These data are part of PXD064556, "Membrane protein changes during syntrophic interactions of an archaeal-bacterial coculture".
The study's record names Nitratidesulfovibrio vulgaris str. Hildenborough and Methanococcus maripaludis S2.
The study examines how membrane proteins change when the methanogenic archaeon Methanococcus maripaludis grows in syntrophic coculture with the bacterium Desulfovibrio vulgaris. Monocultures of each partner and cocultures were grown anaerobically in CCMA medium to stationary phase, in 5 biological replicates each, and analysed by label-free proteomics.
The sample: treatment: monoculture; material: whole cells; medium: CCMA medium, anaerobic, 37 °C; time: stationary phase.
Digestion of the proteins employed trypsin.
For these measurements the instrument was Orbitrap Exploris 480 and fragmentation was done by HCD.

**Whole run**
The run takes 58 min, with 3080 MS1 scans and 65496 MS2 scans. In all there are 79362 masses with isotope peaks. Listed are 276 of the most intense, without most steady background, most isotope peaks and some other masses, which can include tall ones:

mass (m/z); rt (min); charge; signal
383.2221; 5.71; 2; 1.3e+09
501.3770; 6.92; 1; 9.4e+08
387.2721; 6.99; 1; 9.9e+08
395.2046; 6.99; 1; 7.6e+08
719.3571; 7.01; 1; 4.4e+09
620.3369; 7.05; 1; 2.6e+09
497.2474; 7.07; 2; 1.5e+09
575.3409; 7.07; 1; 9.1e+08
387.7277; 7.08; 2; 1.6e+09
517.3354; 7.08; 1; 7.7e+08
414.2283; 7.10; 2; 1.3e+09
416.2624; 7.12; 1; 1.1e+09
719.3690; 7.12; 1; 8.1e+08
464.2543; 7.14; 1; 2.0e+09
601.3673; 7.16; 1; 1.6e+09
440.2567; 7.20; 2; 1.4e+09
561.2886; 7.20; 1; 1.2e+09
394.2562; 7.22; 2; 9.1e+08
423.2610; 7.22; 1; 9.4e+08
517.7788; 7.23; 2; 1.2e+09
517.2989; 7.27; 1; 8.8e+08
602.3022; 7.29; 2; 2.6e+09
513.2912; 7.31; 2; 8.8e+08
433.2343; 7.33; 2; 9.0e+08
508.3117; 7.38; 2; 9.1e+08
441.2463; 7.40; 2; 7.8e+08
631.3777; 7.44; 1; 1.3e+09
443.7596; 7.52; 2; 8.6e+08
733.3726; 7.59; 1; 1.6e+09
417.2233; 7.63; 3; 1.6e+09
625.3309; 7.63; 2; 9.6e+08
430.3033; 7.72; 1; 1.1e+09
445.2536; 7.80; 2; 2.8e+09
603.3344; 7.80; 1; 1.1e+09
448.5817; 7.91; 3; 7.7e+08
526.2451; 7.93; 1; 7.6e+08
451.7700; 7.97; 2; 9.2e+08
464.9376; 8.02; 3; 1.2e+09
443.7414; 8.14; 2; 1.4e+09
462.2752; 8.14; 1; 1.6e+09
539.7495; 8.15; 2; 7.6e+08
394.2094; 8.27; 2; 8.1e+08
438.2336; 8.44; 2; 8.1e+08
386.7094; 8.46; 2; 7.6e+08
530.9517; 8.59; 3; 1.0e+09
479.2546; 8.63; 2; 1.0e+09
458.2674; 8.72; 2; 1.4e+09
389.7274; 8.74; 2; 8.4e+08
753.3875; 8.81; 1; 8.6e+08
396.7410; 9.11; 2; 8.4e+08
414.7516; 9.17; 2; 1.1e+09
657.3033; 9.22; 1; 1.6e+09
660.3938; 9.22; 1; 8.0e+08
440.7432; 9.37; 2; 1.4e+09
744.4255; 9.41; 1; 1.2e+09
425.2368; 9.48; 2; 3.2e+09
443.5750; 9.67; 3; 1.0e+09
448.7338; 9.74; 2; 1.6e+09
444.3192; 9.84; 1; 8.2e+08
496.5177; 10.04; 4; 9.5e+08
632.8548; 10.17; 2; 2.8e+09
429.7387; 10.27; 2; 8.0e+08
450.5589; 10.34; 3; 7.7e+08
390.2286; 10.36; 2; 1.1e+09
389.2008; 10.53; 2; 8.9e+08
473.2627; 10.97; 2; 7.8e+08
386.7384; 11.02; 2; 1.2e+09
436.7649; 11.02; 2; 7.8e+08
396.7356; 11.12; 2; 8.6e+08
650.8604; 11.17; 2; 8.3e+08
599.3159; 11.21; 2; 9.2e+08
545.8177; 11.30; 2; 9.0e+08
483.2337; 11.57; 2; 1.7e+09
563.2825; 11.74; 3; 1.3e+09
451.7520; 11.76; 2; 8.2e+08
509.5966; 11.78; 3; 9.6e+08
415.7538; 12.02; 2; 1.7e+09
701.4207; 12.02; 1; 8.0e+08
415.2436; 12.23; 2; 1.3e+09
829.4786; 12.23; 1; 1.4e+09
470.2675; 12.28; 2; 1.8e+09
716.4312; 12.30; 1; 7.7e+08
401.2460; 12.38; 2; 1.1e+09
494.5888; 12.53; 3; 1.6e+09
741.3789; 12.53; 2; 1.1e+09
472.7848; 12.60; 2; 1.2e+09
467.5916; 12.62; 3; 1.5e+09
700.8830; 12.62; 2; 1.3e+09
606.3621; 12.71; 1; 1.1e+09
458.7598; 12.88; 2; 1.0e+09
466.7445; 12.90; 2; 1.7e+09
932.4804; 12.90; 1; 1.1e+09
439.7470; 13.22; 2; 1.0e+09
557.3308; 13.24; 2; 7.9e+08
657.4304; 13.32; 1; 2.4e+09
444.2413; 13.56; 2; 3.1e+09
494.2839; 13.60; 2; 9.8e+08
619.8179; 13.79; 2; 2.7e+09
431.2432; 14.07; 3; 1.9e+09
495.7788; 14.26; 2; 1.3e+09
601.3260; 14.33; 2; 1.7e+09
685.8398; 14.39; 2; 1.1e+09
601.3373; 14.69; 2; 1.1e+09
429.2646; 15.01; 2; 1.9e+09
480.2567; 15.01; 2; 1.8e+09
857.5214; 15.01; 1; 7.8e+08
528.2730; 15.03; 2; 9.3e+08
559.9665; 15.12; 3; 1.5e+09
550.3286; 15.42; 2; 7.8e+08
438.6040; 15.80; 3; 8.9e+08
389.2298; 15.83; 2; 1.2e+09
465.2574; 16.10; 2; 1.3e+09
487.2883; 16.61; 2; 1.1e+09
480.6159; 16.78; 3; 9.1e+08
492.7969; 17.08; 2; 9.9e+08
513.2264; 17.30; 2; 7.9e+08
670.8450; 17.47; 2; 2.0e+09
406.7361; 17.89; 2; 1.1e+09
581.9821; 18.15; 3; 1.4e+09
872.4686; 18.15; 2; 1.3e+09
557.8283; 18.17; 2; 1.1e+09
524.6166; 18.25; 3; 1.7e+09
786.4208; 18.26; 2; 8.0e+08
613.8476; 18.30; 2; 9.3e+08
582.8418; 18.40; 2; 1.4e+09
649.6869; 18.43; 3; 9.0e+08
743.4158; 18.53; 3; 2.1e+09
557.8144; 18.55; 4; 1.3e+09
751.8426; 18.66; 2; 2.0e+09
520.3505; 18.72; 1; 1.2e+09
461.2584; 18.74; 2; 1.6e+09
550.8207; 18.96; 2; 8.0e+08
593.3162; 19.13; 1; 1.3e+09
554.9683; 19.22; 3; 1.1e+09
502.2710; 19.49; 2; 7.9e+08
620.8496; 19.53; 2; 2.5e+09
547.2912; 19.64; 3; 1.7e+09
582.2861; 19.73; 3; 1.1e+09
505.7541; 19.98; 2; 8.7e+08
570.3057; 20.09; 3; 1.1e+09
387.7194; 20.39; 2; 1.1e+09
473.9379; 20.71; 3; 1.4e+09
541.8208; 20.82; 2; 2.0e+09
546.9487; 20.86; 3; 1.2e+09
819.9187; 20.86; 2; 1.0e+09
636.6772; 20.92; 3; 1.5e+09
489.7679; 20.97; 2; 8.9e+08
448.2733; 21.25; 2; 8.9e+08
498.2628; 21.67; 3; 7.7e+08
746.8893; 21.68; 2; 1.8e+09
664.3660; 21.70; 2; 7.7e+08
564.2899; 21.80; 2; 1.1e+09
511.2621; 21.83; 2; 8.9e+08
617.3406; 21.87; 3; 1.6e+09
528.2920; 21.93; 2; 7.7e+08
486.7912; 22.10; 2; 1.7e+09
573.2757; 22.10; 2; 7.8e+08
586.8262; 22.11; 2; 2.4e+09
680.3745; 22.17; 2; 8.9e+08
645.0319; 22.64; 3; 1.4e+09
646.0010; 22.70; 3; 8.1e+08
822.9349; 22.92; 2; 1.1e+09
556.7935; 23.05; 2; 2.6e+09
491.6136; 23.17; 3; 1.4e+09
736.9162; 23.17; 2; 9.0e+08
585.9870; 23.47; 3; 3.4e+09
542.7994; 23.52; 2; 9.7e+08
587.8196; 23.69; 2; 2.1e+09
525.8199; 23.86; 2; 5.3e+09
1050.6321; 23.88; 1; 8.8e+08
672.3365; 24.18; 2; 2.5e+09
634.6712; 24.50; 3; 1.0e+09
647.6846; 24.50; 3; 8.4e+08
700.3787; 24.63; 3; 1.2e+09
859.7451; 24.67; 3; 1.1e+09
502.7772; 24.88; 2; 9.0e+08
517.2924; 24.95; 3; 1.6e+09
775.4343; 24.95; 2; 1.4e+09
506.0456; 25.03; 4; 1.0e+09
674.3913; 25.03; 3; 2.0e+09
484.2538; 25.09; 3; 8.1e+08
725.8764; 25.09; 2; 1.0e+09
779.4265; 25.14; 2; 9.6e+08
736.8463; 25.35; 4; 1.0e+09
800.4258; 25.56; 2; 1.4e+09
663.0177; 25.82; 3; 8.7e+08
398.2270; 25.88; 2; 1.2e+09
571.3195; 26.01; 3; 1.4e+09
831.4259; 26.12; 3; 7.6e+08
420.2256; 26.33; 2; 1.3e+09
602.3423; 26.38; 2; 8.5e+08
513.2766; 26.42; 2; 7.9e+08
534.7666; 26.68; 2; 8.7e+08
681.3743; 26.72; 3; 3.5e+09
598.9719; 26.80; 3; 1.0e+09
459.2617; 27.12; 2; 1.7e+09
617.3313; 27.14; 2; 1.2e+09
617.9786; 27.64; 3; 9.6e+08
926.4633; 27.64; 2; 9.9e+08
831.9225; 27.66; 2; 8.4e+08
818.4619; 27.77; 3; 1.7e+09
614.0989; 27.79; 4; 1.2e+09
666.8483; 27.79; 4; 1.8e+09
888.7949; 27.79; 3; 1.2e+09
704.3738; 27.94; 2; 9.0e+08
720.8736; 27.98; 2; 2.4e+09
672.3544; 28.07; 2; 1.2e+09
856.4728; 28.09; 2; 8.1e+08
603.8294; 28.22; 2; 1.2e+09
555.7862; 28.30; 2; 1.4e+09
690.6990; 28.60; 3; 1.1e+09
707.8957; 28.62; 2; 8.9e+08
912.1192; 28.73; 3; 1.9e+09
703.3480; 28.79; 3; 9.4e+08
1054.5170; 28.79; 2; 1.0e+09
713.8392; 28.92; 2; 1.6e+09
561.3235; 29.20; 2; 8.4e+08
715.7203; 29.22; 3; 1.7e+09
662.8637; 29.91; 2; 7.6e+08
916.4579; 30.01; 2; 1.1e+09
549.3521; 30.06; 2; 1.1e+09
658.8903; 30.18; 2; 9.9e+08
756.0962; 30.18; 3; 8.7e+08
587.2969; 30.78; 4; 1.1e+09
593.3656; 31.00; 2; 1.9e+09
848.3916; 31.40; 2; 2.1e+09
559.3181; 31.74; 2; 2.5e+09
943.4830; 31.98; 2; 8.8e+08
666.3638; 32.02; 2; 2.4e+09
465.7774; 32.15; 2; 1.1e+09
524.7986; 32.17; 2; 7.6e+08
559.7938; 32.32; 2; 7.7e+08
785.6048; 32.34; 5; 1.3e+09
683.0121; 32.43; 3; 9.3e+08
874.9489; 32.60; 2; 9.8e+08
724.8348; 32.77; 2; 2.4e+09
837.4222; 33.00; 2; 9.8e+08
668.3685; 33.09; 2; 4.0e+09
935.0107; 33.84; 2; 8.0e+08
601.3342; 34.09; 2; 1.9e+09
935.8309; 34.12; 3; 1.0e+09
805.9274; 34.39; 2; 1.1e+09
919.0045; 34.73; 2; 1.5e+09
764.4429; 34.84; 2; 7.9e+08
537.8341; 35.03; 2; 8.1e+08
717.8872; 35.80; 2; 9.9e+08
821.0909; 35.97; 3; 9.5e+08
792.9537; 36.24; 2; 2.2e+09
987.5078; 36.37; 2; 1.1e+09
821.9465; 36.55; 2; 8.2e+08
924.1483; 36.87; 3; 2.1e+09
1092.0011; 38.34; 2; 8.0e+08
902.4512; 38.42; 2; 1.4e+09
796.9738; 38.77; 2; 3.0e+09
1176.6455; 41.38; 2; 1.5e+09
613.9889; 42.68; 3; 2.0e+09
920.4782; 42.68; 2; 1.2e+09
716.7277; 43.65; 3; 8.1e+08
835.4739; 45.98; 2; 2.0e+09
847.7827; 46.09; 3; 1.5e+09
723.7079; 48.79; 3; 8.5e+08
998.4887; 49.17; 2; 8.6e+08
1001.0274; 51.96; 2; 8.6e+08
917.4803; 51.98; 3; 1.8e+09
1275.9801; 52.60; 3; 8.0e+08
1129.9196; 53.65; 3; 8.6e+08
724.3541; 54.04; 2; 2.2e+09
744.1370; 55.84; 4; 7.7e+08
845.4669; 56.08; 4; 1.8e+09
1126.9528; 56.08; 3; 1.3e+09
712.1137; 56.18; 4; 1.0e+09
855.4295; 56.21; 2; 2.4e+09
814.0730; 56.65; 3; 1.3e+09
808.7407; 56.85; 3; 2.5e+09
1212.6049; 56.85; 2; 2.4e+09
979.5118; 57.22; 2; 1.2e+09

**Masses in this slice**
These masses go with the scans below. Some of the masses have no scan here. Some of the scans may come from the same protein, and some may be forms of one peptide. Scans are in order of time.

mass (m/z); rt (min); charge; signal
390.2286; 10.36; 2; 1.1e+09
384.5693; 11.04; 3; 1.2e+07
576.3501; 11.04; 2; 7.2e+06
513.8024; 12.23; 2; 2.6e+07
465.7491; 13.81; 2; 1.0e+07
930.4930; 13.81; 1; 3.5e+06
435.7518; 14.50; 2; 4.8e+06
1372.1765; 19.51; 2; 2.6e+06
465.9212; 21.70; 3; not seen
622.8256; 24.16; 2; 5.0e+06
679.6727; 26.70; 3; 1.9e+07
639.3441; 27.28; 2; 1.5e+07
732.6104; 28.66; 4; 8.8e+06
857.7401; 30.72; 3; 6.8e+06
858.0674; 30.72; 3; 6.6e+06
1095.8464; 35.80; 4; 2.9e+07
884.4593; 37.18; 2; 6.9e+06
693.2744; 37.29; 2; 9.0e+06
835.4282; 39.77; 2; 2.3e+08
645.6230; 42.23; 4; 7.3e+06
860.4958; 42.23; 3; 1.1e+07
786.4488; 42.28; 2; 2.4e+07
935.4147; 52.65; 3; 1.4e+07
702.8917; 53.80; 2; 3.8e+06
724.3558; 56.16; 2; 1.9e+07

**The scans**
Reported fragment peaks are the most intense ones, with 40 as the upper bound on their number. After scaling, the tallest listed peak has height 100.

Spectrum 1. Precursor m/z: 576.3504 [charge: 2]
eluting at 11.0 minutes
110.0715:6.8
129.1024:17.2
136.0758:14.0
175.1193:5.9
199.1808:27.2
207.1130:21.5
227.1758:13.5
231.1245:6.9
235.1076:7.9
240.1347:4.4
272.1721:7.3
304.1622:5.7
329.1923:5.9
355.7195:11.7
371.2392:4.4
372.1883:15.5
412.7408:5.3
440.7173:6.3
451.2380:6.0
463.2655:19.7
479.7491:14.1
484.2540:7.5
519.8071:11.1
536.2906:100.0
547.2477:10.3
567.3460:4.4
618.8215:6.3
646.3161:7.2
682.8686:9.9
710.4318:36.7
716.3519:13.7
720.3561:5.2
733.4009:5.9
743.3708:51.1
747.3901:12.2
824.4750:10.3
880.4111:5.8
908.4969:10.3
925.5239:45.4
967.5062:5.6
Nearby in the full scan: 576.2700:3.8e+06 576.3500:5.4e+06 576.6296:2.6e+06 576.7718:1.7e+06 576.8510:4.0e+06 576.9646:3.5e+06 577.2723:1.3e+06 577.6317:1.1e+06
Plausible peptides: {"IITNPNKVPR": "99%"}
Protein: 16S rRNA aminocarboxypropyltransferase (MMP0150, Q6M0W8)
Fragment matches: {"925.5239": "y8+", "710.4318": "y6+", "199.1808": "a2+", "463.2655": "y8++", "227.1758": "b2+", "355.7195": "y6++", "519.8071": "y9++", "824.4750": "y7+", "908.4969": "y8-NH3+", "272.1721": "y2+", "175.1193": "y1+", "412.7408": "y7++", "371.2392": "y3+", "567.3460": "prec-H2O++"}

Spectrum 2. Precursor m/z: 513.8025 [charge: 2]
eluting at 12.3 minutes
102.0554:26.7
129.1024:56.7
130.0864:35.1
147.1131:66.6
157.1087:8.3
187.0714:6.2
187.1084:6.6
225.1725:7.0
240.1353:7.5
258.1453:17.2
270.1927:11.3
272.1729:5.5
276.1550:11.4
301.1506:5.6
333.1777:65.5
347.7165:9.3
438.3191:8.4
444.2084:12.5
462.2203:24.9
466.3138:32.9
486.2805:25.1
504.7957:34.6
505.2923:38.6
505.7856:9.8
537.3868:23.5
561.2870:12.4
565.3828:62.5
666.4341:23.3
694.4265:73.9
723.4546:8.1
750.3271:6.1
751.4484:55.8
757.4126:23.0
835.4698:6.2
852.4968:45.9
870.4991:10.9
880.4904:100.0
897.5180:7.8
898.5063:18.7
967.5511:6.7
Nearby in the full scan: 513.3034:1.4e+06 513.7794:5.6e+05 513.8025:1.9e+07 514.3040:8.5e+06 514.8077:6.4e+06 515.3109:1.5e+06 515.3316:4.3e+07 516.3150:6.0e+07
Plausible peptides: {"RLPVVEGEK": "99%"}
Protein: CBS domain-containing protein (MMP0278, Q6M0J2)
Fragment matches: {"880.4904": "b8+", "694.4265": "b6+", "147.1131": "y1+", "333.1777": "y3+", "565.3828": "b5+", "129.1024": "y1-H2O+", "751.4484": "b7+", "852.4968": "a8+", "505.2923": "prec-NH3++", "130.0864": "y1-NH3+", "504.7957": "prec-H2O++", "466.3138": "b4+", "102.0554": "immonium E", "462.2203": "y4+", "537.3868": "a5+", "666.4341": "a6+", "757.4126": "y7+", "258.1453": "y2-H2O+", "444.2084": "y4-H2O+", "561.2870": "y5+", "276.1550": "y2+", "270.1927": "b2+", "870.4991": "y8+", "347.7165": "b6++", "438.3191": "a4+", "723.4546": "a7+", "187.0714": "EG internal"}

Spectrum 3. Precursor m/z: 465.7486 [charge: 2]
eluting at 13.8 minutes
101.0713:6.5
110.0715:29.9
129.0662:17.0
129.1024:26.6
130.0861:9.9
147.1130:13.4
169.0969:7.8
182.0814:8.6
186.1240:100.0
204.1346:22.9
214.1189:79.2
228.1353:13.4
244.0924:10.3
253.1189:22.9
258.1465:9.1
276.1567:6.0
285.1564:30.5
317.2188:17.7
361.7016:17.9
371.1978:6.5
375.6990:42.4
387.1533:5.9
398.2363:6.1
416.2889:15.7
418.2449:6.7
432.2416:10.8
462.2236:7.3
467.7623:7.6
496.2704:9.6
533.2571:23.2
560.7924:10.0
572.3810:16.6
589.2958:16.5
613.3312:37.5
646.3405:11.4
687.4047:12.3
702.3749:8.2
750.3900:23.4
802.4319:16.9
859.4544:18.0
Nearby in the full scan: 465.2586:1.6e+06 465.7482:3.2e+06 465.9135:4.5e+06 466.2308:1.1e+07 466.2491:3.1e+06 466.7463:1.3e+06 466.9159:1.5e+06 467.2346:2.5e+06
Plausible peptides: {"AGDDGVVIGK": "99%"}
Protein: Phosphoribosylformylglycinamidine cyclo-ligase (HNP87_000854, A0A7J9PRC7)
Fragment matches: {"186.1240": "y2-H2O+", "129.1024": "y1-H2O+", "204.1346": "y2+", "859.4544": "y9+", "317.2188": "y3+", "129.0662": "b2+", "802.4319": "y8+", "572.3810": "y6+", "416.2889": "y4+", "147.1130": "y1+", "687.4047": "y7+", "244.0924": "b3+", "130.0861": "y1-NH3+", "101.0713": "a2+", "387.1533": "DDGV internal"}
Likely interfering peptide: VRDLEHLAGEEK, charge 3, m/z 465.91; its peaks: y2+ 276.1567, y4+ 462.2236, y5+ 533.2571, b5+ 613.3312, y6+ 646.3405, b6+ 750.3900

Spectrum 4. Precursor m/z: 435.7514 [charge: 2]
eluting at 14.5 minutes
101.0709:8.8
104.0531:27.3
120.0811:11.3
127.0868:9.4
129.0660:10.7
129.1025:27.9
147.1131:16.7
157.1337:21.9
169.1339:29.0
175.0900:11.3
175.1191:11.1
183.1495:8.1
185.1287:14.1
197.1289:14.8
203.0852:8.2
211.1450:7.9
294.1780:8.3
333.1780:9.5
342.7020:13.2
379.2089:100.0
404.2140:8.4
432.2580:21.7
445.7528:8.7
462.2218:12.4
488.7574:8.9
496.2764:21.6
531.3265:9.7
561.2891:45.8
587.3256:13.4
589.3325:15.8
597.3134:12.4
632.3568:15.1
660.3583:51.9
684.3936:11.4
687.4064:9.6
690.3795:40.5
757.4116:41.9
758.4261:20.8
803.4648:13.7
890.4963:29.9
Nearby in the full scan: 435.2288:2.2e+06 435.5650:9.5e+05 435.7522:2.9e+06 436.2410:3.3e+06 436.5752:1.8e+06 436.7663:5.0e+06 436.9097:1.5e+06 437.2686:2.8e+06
Relative to scan 2, the neutral mass is about 156.10 Da lighter. The peaks in common include that scan's y1+, y3+, y4+, y5+ and y7+.
Plausible peptides: {"LPVVEGEK": "99%"}
Protein: CBS domain-containing protein (MMP0278, Q6M0J2)
Fragment matches: {"379.2089": "y7++", "660.3583": "y6+", "561.2891": "y5+", "757.4116": "y7+", "129.1025": "y1-H2O+", "147.1131": "y1+", "462.2218": "y4+", "333.1780": "y3+", "183.1495": "a2+", "211.1450": "b2+"}
Likely interfering peptide: IAMTSITGKGAEK, charge 3, m/z 436.24; its peaks: b2+ 185.1287, y4+ 404.2140, y6+ 589.3325, y7+ 690.3795, y8+ 803.4648, y9+ 890.4963

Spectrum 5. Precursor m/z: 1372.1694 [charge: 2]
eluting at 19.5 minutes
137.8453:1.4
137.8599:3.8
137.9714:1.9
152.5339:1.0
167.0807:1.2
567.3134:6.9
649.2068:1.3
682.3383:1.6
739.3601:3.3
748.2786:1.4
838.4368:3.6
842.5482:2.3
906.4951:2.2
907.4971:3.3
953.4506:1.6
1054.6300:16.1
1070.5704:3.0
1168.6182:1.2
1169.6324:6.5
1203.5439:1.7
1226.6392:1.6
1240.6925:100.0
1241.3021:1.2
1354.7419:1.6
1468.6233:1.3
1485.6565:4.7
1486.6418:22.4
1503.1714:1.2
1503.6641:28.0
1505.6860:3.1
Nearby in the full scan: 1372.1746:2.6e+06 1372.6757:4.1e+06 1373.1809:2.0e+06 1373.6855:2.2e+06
Plausible peptides: no reliable match

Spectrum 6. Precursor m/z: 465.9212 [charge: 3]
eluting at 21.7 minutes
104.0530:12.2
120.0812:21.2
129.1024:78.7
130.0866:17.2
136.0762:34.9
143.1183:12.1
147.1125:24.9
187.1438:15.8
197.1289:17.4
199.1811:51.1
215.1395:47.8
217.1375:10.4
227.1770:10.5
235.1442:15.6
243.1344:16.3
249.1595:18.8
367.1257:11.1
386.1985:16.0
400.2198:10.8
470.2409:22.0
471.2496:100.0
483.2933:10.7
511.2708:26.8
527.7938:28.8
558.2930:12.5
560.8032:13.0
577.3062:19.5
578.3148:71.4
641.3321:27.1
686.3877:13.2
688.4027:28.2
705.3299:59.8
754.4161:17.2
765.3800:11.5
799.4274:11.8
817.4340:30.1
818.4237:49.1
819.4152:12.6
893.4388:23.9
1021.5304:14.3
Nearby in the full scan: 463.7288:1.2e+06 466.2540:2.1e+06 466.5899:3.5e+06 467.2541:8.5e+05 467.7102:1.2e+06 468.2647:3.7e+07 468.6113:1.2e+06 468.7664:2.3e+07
Plausible peptides: not identified

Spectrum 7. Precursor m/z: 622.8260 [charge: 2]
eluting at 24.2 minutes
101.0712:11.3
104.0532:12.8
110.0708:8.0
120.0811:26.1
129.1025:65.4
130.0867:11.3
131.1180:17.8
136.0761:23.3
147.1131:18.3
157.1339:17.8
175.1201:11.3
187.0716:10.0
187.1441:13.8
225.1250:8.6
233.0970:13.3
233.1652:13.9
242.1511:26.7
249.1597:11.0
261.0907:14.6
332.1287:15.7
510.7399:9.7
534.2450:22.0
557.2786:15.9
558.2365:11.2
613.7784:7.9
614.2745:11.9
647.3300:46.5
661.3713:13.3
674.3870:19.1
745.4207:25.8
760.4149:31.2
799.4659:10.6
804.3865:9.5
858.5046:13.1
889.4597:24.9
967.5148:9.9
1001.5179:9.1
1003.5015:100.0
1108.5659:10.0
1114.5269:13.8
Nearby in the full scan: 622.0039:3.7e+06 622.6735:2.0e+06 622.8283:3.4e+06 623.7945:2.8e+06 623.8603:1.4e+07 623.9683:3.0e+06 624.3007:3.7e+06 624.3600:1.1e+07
Plausible peptides: {"IQNEILNNMR": "99%"}
Protein: 16S rRNA aminocarboxypropyltransferase (MMP0150, Q6M0W8)
Fragment matches: {"1003.5015": "y8+", "647.3300": "y5+", "760.4149": "y6+", "242.1511": "b2+", "889.4597": "y7+", "534.2450": "y4+", "557.2786": "y9-H2O++", "1114.5269": "y9-NH3+", "104.0532": "immonium M", "175.1201": "y1+", "101.0712": "immonium Q", "225.1250": "b2-NH3+"}

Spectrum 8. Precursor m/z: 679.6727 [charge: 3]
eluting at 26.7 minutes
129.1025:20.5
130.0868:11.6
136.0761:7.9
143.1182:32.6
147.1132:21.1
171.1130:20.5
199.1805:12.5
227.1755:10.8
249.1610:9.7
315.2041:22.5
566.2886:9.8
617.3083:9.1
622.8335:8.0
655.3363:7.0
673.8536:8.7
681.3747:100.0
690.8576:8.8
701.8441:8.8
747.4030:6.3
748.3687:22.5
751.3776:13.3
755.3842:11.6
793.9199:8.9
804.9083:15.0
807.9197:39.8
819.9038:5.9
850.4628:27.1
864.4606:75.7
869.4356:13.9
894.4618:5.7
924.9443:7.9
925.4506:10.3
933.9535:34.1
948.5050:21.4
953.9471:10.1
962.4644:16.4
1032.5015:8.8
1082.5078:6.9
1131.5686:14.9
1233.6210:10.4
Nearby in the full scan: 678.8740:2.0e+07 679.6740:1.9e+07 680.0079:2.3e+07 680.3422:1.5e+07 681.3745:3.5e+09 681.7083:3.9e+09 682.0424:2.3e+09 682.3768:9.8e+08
Plausible peptides: {"IGNNEYIDNEKMNELIK": "99%"}
Protein: Phosphoribosylformylglycinamidine cyclo-ligase (HNP87_000854, A0A7J9PRC7)
Fragment matches: {"933.9535": "y15++", "143.1182": "a2+", "147.1132": "y1+", "171.1130": "b2+", "129.1025": "y1-H2O+", "962.4644": "y16++", "130.0868": "y1-NH3+", "755.3842": "y12++", "1233.6210": "y10+", "925.4506": "y15-NH3++", "953.9471": "y16-NH3++", "617.3083": "y10++", "673.8536": "y11++", "924.9443": "y15-H2O++", "136.0761": "immonium Y", "747.4030": "y6+", "819.9038": "y13++"}

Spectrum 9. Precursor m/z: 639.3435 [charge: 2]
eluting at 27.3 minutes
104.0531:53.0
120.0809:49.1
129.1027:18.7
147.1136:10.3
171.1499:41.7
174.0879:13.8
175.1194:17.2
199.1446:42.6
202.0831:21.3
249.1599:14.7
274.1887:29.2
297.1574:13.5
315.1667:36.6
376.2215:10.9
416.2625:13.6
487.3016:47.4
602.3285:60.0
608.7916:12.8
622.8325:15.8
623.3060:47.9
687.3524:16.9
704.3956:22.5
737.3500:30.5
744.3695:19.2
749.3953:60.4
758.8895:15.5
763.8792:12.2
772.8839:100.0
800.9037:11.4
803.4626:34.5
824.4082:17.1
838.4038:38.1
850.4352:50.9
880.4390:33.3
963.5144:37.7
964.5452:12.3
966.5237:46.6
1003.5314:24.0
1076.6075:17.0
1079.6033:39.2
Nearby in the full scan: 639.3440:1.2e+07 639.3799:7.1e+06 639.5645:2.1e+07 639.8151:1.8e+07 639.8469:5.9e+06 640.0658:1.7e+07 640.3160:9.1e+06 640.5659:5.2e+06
Plausible peptides: {"NSLLLNPYSEK": "99%"}
Protein: 16S rRNA aminocarboxypropyltransferase (MMP0150, Q6M0W8)
Fragment matches: {"850.4352": "y7+", "623.3060": "y5+", "963.5144": "y8+", "315.1667": "b3+", "737.3500": "y6+", "202.0831": "b2+", "129.1027": "y1-H2O+", "1076.6075": "y9+", "174.0879": "a2+", "297.1574": "b3-H2O+", "147.1136": "y1+"}
Likely interfering peptide: GATVHGHSLRLDENGMMFDALQR, charge 4, m/z 639.56; its peaks: y1+ 175.1194, y3+ 416.2625, y4+ 487.3016, y5+ 602.3285, y6+ 749.3953, y7+ 880.4390

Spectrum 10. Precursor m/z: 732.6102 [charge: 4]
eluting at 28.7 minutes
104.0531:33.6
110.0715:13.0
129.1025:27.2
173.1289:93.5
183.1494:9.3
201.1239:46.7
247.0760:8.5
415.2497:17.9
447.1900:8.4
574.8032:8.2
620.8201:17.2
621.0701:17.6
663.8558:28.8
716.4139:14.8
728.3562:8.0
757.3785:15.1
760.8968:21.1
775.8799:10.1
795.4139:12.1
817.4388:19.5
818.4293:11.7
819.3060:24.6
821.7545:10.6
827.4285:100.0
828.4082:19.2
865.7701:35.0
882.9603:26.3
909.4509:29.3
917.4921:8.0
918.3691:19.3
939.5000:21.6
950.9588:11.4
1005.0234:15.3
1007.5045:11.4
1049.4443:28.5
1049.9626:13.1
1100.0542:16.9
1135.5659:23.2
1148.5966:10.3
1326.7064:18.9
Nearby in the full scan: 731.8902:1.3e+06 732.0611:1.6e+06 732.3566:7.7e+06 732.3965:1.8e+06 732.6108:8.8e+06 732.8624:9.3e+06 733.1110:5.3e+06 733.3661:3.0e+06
Plausible peptides: {"DSGSKDNDVMLMLGHPVEGDIGERVQK selected as M+1": "90%"}
Protein: Phosphoribosylformylglycinamidine cyclo-ligase (HNP87_000854, A0A7J9PRC7)
Fragment matches: {"104.0531": "immonium M", "663.8558": "y12++", "129.1025": "y1-H2O+", "882.9603": "y16++", "819.3060": "b8+", "939.5000": "y17++", "760.8968": "y14++", "817.4388": "y15++", "1326.7064": "y12+", "415.2497": "y7++", "1005.0234": "y18++", "716.4139": "y6+", "110.0715": "immonium H"}

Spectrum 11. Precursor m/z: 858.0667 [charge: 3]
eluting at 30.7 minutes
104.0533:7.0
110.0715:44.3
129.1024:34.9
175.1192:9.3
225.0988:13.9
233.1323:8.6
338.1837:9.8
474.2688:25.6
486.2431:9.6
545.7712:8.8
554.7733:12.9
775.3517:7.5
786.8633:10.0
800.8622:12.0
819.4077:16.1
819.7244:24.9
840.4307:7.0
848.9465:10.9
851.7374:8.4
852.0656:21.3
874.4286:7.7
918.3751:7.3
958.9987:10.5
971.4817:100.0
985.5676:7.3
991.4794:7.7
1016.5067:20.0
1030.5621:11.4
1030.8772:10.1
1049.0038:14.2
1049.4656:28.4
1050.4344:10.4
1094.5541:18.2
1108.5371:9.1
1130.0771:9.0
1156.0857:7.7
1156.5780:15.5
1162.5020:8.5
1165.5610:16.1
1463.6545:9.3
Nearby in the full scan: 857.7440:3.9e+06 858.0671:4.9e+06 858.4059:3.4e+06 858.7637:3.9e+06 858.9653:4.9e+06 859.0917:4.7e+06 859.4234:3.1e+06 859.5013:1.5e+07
Plausible peptides: {"DSGSKDNDVMLMLGHPVEGDIGER selected as M+1": "90%"}
Protein: Phosphoribosylformylglycinamidine cyclo-ligase (HNP87_000854, A0A7J9PRC7)
Fragment matches: {"971.4817": "y9+", "110.0715": "immonium H", "1049.4656": "b20++", "474.2688": "y4+", "852.0656": "prec-NH3+++", "1165.5610": "y11+", "554.7733": "y10++", "800.8622": "b15++", "486.2431": "y9++", "1463.6545": "b14+", "175.1192": "y1+", "1108.5371": "y10+", "545.7712": "y10-H2O++", "1162.5020": "b11+", "851.7374": "prec-H2O+++", "991.4794": "y18++", "874.4286": "y8+", "775.3517": "y7+", "918.3751": "b9+", "104.0533": "immonium M"}

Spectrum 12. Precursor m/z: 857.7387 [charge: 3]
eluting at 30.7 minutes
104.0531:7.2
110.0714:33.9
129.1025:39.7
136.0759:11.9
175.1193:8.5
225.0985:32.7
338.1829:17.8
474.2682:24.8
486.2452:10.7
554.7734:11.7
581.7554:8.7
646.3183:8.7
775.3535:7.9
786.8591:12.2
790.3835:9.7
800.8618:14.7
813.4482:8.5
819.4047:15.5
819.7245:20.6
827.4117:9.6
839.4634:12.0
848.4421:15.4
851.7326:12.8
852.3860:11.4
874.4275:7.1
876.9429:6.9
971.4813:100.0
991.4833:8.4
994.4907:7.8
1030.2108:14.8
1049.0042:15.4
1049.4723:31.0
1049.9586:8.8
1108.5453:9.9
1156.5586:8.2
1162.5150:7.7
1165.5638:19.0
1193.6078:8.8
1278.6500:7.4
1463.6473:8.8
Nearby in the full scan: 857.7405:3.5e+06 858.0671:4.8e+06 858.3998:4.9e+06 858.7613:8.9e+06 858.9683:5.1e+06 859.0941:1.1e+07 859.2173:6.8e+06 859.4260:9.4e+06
Plausible peptides: {"DSGSKDNDVMLMLGHPVEGDIGER": "99%"}
Protein: Phosphoribosylformylglycinamidine cyclo-ligase (HNP87_000854, A0A7J9PRC7)
Fragment matches: {"971.4813": "y9+", "110.0714": "immonium H", "1049.4723": "b20++", "474.2682": "y4+", "1165.5638": "y11+", "1049.0042": "y19++", "800.8618": "b15++", "851.7326": "prec-H2O+++", "554.7734": "y10++", "486.2452": "y9++", "1108.5453": "y10+", "790.3835": "y22+++", "827.4117": "y15++", "1463.6473": "b14+", "581.7554": "b11++", "646.3183": "y6+", "175.1193": "y1+", "991.4833": "y18++", "1156.5586": "y21++", "775.3535": "y7+", "1162.5150": "b11+", "1278.6500": "y12+", "104.0531": "immonium M", "874.4275": "y8+", "876.9429": "y16++"}

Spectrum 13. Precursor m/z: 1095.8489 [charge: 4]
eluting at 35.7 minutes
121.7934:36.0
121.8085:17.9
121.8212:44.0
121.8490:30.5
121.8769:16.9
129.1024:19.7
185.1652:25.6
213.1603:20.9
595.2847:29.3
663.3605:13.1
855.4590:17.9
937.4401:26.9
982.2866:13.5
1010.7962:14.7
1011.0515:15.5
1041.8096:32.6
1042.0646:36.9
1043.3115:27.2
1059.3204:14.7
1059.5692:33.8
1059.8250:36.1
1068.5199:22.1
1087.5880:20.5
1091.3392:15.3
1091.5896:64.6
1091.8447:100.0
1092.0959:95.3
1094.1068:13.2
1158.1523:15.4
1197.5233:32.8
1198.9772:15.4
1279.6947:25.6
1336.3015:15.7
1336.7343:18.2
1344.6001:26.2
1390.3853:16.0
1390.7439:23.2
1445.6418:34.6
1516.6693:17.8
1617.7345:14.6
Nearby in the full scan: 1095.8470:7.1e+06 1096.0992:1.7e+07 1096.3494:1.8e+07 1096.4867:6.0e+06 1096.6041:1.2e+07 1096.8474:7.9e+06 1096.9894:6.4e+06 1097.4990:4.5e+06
Plausible peptides: no peptide assigned

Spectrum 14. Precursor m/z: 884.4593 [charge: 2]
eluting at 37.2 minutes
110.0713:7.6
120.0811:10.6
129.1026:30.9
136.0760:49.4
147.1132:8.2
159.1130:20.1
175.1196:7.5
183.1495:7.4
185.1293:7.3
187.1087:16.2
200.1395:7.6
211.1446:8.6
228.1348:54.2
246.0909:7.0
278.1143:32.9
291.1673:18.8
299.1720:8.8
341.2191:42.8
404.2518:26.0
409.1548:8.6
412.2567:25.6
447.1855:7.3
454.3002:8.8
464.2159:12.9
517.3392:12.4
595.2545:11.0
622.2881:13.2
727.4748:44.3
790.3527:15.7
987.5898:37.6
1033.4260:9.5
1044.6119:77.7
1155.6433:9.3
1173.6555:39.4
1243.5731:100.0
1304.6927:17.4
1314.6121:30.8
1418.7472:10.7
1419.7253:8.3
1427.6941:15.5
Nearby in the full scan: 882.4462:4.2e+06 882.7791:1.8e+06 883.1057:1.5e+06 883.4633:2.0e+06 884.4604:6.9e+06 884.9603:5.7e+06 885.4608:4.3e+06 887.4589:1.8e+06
Plausible peptides: {"SVYNMEGPYPLILGSK": "99%"}
Protein: Phosphoribosylformylglycinamidine cyclo-ligase (HNP87_000854, A0A7J9PRC7)
Fragment matches: {"1044.6119": "y10+", "136.0760": "immonium Y", "727.4748": "y7+", "1173.6555": "y11+", "987.5898": "y9+", "278.1143": "YN internal", "129.1026": "y1-H2O+", "404.2518": "y4+", "159.1130": "a2+", "291.1673": "y3+", "1304.6927": "y12+", "187.1087": "b2+", "464.2159": "b4+", "517.3392": "y5+", "595.2545": "b5+", "1418.7472": "y13+", "1155.6433": "y11-H2O+", "211.1446": "PL internal", "409.1548": "YNM internal", "147.1132": "y1+", "183.1495": "PL-CO internal", "447.1855": "b4-NH3+", "246.0909": "NM internal"}

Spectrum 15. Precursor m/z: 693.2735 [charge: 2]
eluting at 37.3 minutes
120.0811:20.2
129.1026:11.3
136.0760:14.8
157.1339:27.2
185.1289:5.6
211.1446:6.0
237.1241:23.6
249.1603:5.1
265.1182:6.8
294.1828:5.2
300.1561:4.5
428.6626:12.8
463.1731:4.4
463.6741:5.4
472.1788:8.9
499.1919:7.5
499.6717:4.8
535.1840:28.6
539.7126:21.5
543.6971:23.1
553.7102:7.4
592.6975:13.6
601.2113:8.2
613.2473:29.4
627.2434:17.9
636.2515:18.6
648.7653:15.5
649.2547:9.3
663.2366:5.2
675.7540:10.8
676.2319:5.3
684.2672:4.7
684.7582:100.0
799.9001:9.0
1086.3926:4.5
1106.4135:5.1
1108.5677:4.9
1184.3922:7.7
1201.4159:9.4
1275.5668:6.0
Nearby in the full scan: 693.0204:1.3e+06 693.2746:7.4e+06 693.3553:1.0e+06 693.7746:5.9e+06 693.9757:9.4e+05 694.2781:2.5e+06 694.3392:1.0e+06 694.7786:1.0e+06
Plausible peptides: not identified

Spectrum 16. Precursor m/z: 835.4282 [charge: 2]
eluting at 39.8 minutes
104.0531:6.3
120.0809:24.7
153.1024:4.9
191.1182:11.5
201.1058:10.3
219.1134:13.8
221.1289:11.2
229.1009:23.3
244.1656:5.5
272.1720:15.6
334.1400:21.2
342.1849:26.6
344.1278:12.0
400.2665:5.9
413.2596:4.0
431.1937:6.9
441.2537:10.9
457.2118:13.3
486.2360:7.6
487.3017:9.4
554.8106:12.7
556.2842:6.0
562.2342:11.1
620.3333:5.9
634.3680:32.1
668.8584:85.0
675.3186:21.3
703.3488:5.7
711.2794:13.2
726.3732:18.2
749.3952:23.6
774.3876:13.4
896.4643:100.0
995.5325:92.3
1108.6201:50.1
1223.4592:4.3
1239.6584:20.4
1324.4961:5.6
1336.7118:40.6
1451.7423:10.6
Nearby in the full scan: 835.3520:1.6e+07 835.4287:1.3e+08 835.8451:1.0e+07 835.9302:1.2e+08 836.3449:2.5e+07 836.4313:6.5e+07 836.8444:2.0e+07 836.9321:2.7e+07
Plausible peptides: {"AFDLLDM[+15.9949]VGLADFAR": "50%", "none of these": "50%"}
Protein: Phosphonates import ATP-binding protein PhnC (phnC, Q72AQ6, Nitratidesulfovibrio vulgaris), if the peptide is right
Fragment matches: {"668.8584": "y12++", "1336.7118": "y12+", "120.0809": "immonium F", "749.3952": "y7+", "334.1400": "b3+", "726.3732": "y13++", "219.1134": "b2+", "191.1182": "a2+", "1451.7423": "y13+", "201.1058": "b2-H2O+", "104.0531": "immonium M"}

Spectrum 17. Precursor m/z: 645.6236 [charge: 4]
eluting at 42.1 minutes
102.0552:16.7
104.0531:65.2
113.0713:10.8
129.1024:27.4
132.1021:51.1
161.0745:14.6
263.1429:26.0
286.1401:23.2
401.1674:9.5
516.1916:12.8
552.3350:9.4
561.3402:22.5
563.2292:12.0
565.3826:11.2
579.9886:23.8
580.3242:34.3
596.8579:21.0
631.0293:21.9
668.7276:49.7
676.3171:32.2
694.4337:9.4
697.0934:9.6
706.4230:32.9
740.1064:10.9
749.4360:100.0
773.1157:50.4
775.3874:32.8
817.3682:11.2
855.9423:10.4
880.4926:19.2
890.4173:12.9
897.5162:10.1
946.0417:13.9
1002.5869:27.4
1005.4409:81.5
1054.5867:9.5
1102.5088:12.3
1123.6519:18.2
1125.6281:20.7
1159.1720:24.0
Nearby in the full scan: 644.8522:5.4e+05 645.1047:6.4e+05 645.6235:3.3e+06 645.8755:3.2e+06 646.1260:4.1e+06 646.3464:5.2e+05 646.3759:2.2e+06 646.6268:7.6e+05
Compared with scan 2, this peptide measures about 1552.87 Da heavier. Shared peaks include that scan's b5+, b6+ and b8+.
Plausible peptides: {"RLPVVEGEKLAGIVTRGDLIEAMI": "90%"}
Protein: CBS domain-containing protein (MMP0278, Q6M0J2)
Fragment matches: {"749.4360": "b21+++", "104.0531": "immonium M", "132.1021": "y1+", "773.1157": "b22+++", "668.7276": "b19+++", "706.4230": "b20+++", "1002.5869": "b19++", "263.1429": "y2+", "1159.1720": "b22++", "286.1401": "VEG internal", "561.3402": "b10++", "631.0293": "b18+++", "596.8579": "b11++", "880.4926": "b8+", "1123.6519": "b21++", "102.0552": "immonium E", "946.0417": "b18++", "565.3826": "b5+", "552.3350": "b10-H2O++", "694.4337": "b6+"}

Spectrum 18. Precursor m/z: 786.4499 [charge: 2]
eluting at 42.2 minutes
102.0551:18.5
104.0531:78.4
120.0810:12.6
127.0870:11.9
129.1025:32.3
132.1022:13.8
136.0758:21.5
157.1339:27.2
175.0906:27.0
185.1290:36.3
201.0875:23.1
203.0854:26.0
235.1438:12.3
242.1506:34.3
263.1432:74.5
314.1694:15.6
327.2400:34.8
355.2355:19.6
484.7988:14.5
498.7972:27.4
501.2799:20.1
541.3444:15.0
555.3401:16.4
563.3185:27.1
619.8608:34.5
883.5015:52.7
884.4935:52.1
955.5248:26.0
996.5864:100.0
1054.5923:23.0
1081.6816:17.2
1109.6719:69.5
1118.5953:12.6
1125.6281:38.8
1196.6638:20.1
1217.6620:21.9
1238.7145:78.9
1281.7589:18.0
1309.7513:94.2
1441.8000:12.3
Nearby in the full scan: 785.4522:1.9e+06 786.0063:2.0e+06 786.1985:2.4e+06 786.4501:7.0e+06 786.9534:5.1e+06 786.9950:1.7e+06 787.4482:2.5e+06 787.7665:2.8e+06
Compared with scan 17, the neutral mass is about 1007.58 Da lighter. Shared peaks include that scan's y1+ and y2+. Shifted by that mass, divided by the ion's charge: scan 17's b19++ to 498.7972 (b10++ here), b21++ to 619.8608 (b12++ here).
Plausible peptides: {"LAGIVTRGDLIEAMI": "99%"}
Protein: CBS domain-containing protein (MMP0278, Q6M0J2)
Fragment matches: {"996.5864": "b10+", "1309.7513": "b13+", "1238.7145": "b12+", "104.0531": "immonium M", "263.1432": "y2+", "1109.6719": "b11+", "883.5015": "b9+", "185.1290": "b2+", "327.2400": "a4+", "619.8608": "b12++", "242.1506": "b3+", "498.7972": "b10++", "157.1339": "a2+", "175.0906": "AM-CO internal", "203.0854": "AM internal", "201.0875": "EA internal", "1217.6620": "y11+", "355.2355": "b4+", "102.0551": "immonium E", "1281.7589": "a13+", "1081.6816": "a11+", "314.1694": "IEA internal", "132.1022": "y1+", "1118.5953": "y10+"}

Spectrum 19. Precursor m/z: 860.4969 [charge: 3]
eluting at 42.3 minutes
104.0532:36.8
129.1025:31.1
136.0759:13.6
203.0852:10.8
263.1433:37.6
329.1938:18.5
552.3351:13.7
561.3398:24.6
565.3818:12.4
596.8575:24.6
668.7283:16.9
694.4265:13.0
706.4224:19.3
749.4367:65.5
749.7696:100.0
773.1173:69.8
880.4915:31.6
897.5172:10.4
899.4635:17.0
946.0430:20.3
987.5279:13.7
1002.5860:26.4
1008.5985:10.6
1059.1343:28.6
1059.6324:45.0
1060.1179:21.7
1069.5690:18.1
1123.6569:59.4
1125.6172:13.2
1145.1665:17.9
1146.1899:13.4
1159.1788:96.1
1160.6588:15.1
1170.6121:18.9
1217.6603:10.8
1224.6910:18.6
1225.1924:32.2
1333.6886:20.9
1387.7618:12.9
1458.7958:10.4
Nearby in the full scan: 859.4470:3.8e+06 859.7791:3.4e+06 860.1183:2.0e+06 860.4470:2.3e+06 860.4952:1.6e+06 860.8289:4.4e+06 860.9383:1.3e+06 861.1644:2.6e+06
Same neutral mass as scan 17, at another charge and at about the same time. Recurring here: scan 17's b8+, b10++, b11++, b18++, b19++, b21++, b22++ and y2+.
Plausible peptides: {"RLPVVEGEKLAGIVTRGDLIEAMI": "99%"}
Protein: CBS domain-containing protein (MMP0278, Q6M0J2)
Fragment matches: {"1159.1788": "b22++", "1123.6569": "b21++", "1059.6324": "b20++ isotope", "263.1433": "y2+", "104.0532": "immonium M", "1225.1924": "b23++ isotope", "880.4915": "b8+", "1059.1343": "b20++", "1002.5860": "b19++", "596.8575": "b11++", "561.3398": "b10++", "946.0430": "b18++", "1224.6910": "b23++", "552.3351": "b10-H2O++", "694.4265": "b6+", "1387.7618": "y13+", "565.3818": "b5+", "1217.6603": "y11+", "203.0852": "AM internal", "1458.7958": "y14+"}

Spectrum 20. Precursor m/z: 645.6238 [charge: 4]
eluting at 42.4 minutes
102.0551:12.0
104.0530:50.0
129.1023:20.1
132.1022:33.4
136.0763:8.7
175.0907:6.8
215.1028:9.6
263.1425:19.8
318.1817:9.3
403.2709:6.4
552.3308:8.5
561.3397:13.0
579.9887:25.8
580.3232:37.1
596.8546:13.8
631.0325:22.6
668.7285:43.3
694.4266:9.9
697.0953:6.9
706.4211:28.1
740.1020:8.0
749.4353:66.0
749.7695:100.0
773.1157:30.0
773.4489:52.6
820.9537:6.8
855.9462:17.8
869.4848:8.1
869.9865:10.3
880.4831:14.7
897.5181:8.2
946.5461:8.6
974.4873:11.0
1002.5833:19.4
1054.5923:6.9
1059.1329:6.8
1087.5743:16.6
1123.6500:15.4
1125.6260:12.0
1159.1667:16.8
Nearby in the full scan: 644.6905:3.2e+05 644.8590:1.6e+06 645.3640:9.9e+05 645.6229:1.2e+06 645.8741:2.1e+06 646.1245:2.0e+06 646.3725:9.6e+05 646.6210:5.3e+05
Same precursor as scan 17 and at about the same time. Recurring here: that scan's b19+++, b20+++, b21++, b21+++, b22++, b22+++, y1+ and y2+.
Plausible peptides: {"RLPVVEGEKLAGIVTRGDLIEAMI": "90%"}
Protein: CBS domain-containing protein (MMP0278, Q6M0J2)
Fragment matches: {"749.7695": "b21+++ isotope", "749.4353": "b21+++", "773.4489": "b15-NH3++", "104.0530": "immonium M", "668.7285": "b19+++", "132.1022": "y1+", "773.1157": "b22+++", "706.4211": "b20+++", "631.0325": "b18+++", "263.1425": "y2+", "1002.5833": "b19++", "1159.1667": "b22++", "1123.6500": "b21++", "880.4831": "b8+", "596.8546": "b11++", "561.3397": "b10++", "102.0551": "immonium E", "694.4266": "b6+", "552.3308": "b10-H2O++", "1059.1329": "b20++"}

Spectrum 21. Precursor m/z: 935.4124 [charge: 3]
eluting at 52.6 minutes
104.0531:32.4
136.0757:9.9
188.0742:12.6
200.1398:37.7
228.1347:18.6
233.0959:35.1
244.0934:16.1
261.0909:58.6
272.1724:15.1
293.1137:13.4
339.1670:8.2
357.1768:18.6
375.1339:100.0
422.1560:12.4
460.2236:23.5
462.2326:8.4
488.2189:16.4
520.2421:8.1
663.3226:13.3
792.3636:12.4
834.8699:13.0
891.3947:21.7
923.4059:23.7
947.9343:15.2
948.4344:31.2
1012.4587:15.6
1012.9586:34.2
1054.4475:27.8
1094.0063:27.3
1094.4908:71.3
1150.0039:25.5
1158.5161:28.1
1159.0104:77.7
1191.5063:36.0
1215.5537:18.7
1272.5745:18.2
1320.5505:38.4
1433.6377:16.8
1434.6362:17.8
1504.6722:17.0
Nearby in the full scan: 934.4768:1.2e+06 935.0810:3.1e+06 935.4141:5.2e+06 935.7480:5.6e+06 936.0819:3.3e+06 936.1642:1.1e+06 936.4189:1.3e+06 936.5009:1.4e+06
Plausible peptides: {"MENIEYEINYAIEHMMENNYPR selected as M+1": "85%", "MENIEYEIN[+0.9840]YAIEHMMENNYPR": "10%"}
Protein: Phosphoribosylformylglycinamidine cyclo-ligase (HNP87_000854, A0A7J9PRC7)
Fragment matches under the best match: {"375.1339": "b3+", "1159.0104": "y18++ isotope", "261.0909": "b2+", "1320.5505": "y10+", "200.1398": "NI-CO internal", "1191.5063": "y9+", "233.0959": "a2+", "1012.9586": "y16++ isotope", "104.0531": "immonium M", "948.4344": "y15++ isotope", "1158.5161": "y18++", "1054.4475": "y8+", "1150.0039": "y18-NH3++", "923.4059": "y7+", "460.2236": "a4+", "891.3947": "y14++", "228.1347": "NI internal", "357.1768": "ENI internal", "1434.6362": "y11+ isotope", "1504.6722": "y12+", "1433.6377": "y11+", "488.2189": "b4+", "244.0934": "EN internal", "1012.4587": "y16++", "947.9343": "y15++", "272.1724": "y2+", "293.1137": "EY internal", "663.3226": "y5+", "422.1560": "EYE internal", "792.3636": "y6+", "136.0757": "immonium Y", "462.2326": "INYA internal", "339.1670": "ENI-H2O internal", "520.2421": "NIEY internal"}

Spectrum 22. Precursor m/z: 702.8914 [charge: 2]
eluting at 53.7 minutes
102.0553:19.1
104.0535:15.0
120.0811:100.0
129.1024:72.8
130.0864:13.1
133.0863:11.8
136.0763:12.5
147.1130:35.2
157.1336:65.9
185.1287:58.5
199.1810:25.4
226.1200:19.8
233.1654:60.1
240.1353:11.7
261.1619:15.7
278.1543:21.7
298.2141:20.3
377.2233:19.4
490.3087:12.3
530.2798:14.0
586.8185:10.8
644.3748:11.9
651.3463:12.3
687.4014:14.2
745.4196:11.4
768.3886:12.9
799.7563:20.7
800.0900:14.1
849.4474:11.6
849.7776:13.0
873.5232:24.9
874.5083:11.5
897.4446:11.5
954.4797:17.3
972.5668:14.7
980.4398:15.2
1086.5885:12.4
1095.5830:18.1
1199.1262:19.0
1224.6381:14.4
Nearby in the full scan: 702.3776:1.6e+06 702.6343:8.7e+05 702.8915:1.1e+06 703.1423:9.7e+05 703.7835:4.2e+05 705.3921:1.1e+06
Plausible peptides: none found

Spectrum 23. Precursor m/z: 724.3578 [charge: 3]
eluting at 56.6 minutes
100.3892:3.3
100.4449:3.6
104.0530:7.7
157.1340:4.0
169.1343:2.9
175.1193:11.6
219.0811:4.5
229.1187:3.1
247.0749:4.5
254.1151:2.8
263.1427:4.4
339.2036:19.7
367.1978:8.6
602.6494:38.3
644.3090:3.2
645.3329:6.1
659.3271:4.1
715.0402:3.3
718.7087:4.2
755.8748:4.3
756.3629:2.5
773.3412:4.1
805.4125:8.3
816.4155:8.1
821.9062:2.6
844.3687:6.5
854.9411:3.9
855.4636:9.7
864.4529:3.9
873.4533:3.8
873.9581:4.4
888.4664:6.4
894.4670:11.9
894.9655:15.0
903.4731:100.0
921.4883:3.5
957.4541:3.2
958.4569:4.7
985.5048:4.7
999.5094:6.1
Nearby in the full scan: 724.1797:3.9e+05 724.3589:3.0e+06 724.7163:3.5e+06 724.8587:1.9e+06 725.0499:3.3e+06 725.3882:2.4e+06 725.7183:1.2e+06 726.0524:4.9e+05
Plausible peptides: unidentified

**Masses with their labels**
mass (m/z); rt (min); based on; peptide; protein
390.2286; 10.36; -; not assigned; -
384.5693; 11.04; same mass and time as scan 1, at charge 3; IITNPNKVPR; 16S rRNA aminocarboxypropyltransferase (Q6M0W8)
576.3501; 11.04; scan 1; IITNPNKVPR; 16S rRNA aminocarboxypropyltransferase (Q6M0W8)
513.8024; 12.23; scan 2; RLPVVEGEK; CBS domain-containing protein (Q6M0J2)
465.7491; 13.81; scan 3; AGDDGVVIGK; Phosphoribosylformylglycinamidine cyclo-ligase (A0A7J9PRC7)
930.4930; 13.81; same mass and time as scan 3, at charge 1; AGDDGVVIGK; Phosphoribosylformylglycinamidine cyclo-ligase (A0A7J9PRC7)
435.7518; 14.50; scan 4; LPVVEGEK; CBS domain-containing protein (Q6M0J2)
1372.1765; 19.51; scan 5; not assigned; -
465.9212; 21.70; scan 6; not assigned; -
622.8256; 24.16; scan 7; IQNEILNNMR; 16S rRNA aminocarboxypropyltransferase (Q6M0W8)
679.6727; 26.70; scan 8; IGNNEYIDNEKMNELIK; Phosphoribosylformylglycinamidine cyclo-ligase (A0A7J9PRC7)
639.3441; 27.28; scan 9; NSLLLNPYSEK; 16S rRNA aminocarboxypropyltransferase (Q6M0W8)
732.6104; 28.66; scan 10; DSGSKDNDVMLMLGHPVEGDIGERVQK selected as M+1; Phosphoribosylformylglycinamidine cyclo-ligase (A0A7J9PRC7)
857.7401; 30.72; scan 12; DSGSKDNDVMLMLGHPVEGDIGER; Phosphoribosylformylglycinamidine cyclo-ligase (A0A7J9PRC7)
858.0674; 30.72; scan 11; DSGSKDNDVMLMLGHPVEGDIGER selected as M+1; Phosphoribosylformylglycinamidine cyclo-ligase (A0A7J9PRC7)
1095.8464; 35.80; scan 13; not assigned; -
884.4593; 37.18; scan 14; SVYNMEGPYPLILGSK; Phosphoribosylformylglycinamidine cyclo-ligase (A0A7J9PRC7)
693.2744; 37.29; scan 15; not assigned; -
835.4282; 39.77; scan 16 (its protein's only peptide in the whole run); AFDLLDM[+15.9949]VGLADFAR (only a guess); phnC, if the peptide is right (rests on one peptide)
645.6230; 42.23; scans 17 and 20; RLPVVEGEKLAGIVTRGDLIEAMI; CBS domain-containing protein (Q6M0J2)
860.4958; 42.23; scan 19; RLPVVEGEKLAGIVTRGDLIEAMI; CBS domain-containing protein (Q6M0J2)
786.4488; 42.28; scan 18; LAGIVTRGDLIEAMI; CBS domain-containing protein (Q6M0J2)
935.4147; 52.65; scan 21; MENIEYEINYAIEHMMENNYPR selected as M+1; Phosphoribosylformylglycinamidine cyclo-ligase (A0A7J9PRC7)
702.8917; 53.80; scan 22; not assigned; -
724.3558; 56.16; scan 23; not assigned; -

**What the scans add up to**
- Scans 1, 7 and 9: 3 peptides of 16S rRNA aminocarboxypropyltransferase (MMP0150, Q6M0W8). These scans cover residues 29-49 and 160-169 of its 171 residues.
- Scans 2, 4, 17, 18, 19 and 20: 4 peptides of CBS domain-containing protein (MMP0278, Q6M0J2). These scans cover residues 130-153 of its 153 residues.
- Scans 3, 8, 10, 11, 12, 14 and 21: 6 peptides of Phosphoribosylformylglycinamidine cyclo-ligase (HNP87_000854, A0A7J9PRC7). These scans cover residues 1-22, 41-66, 147-173 and 271-287 of its 293 residues.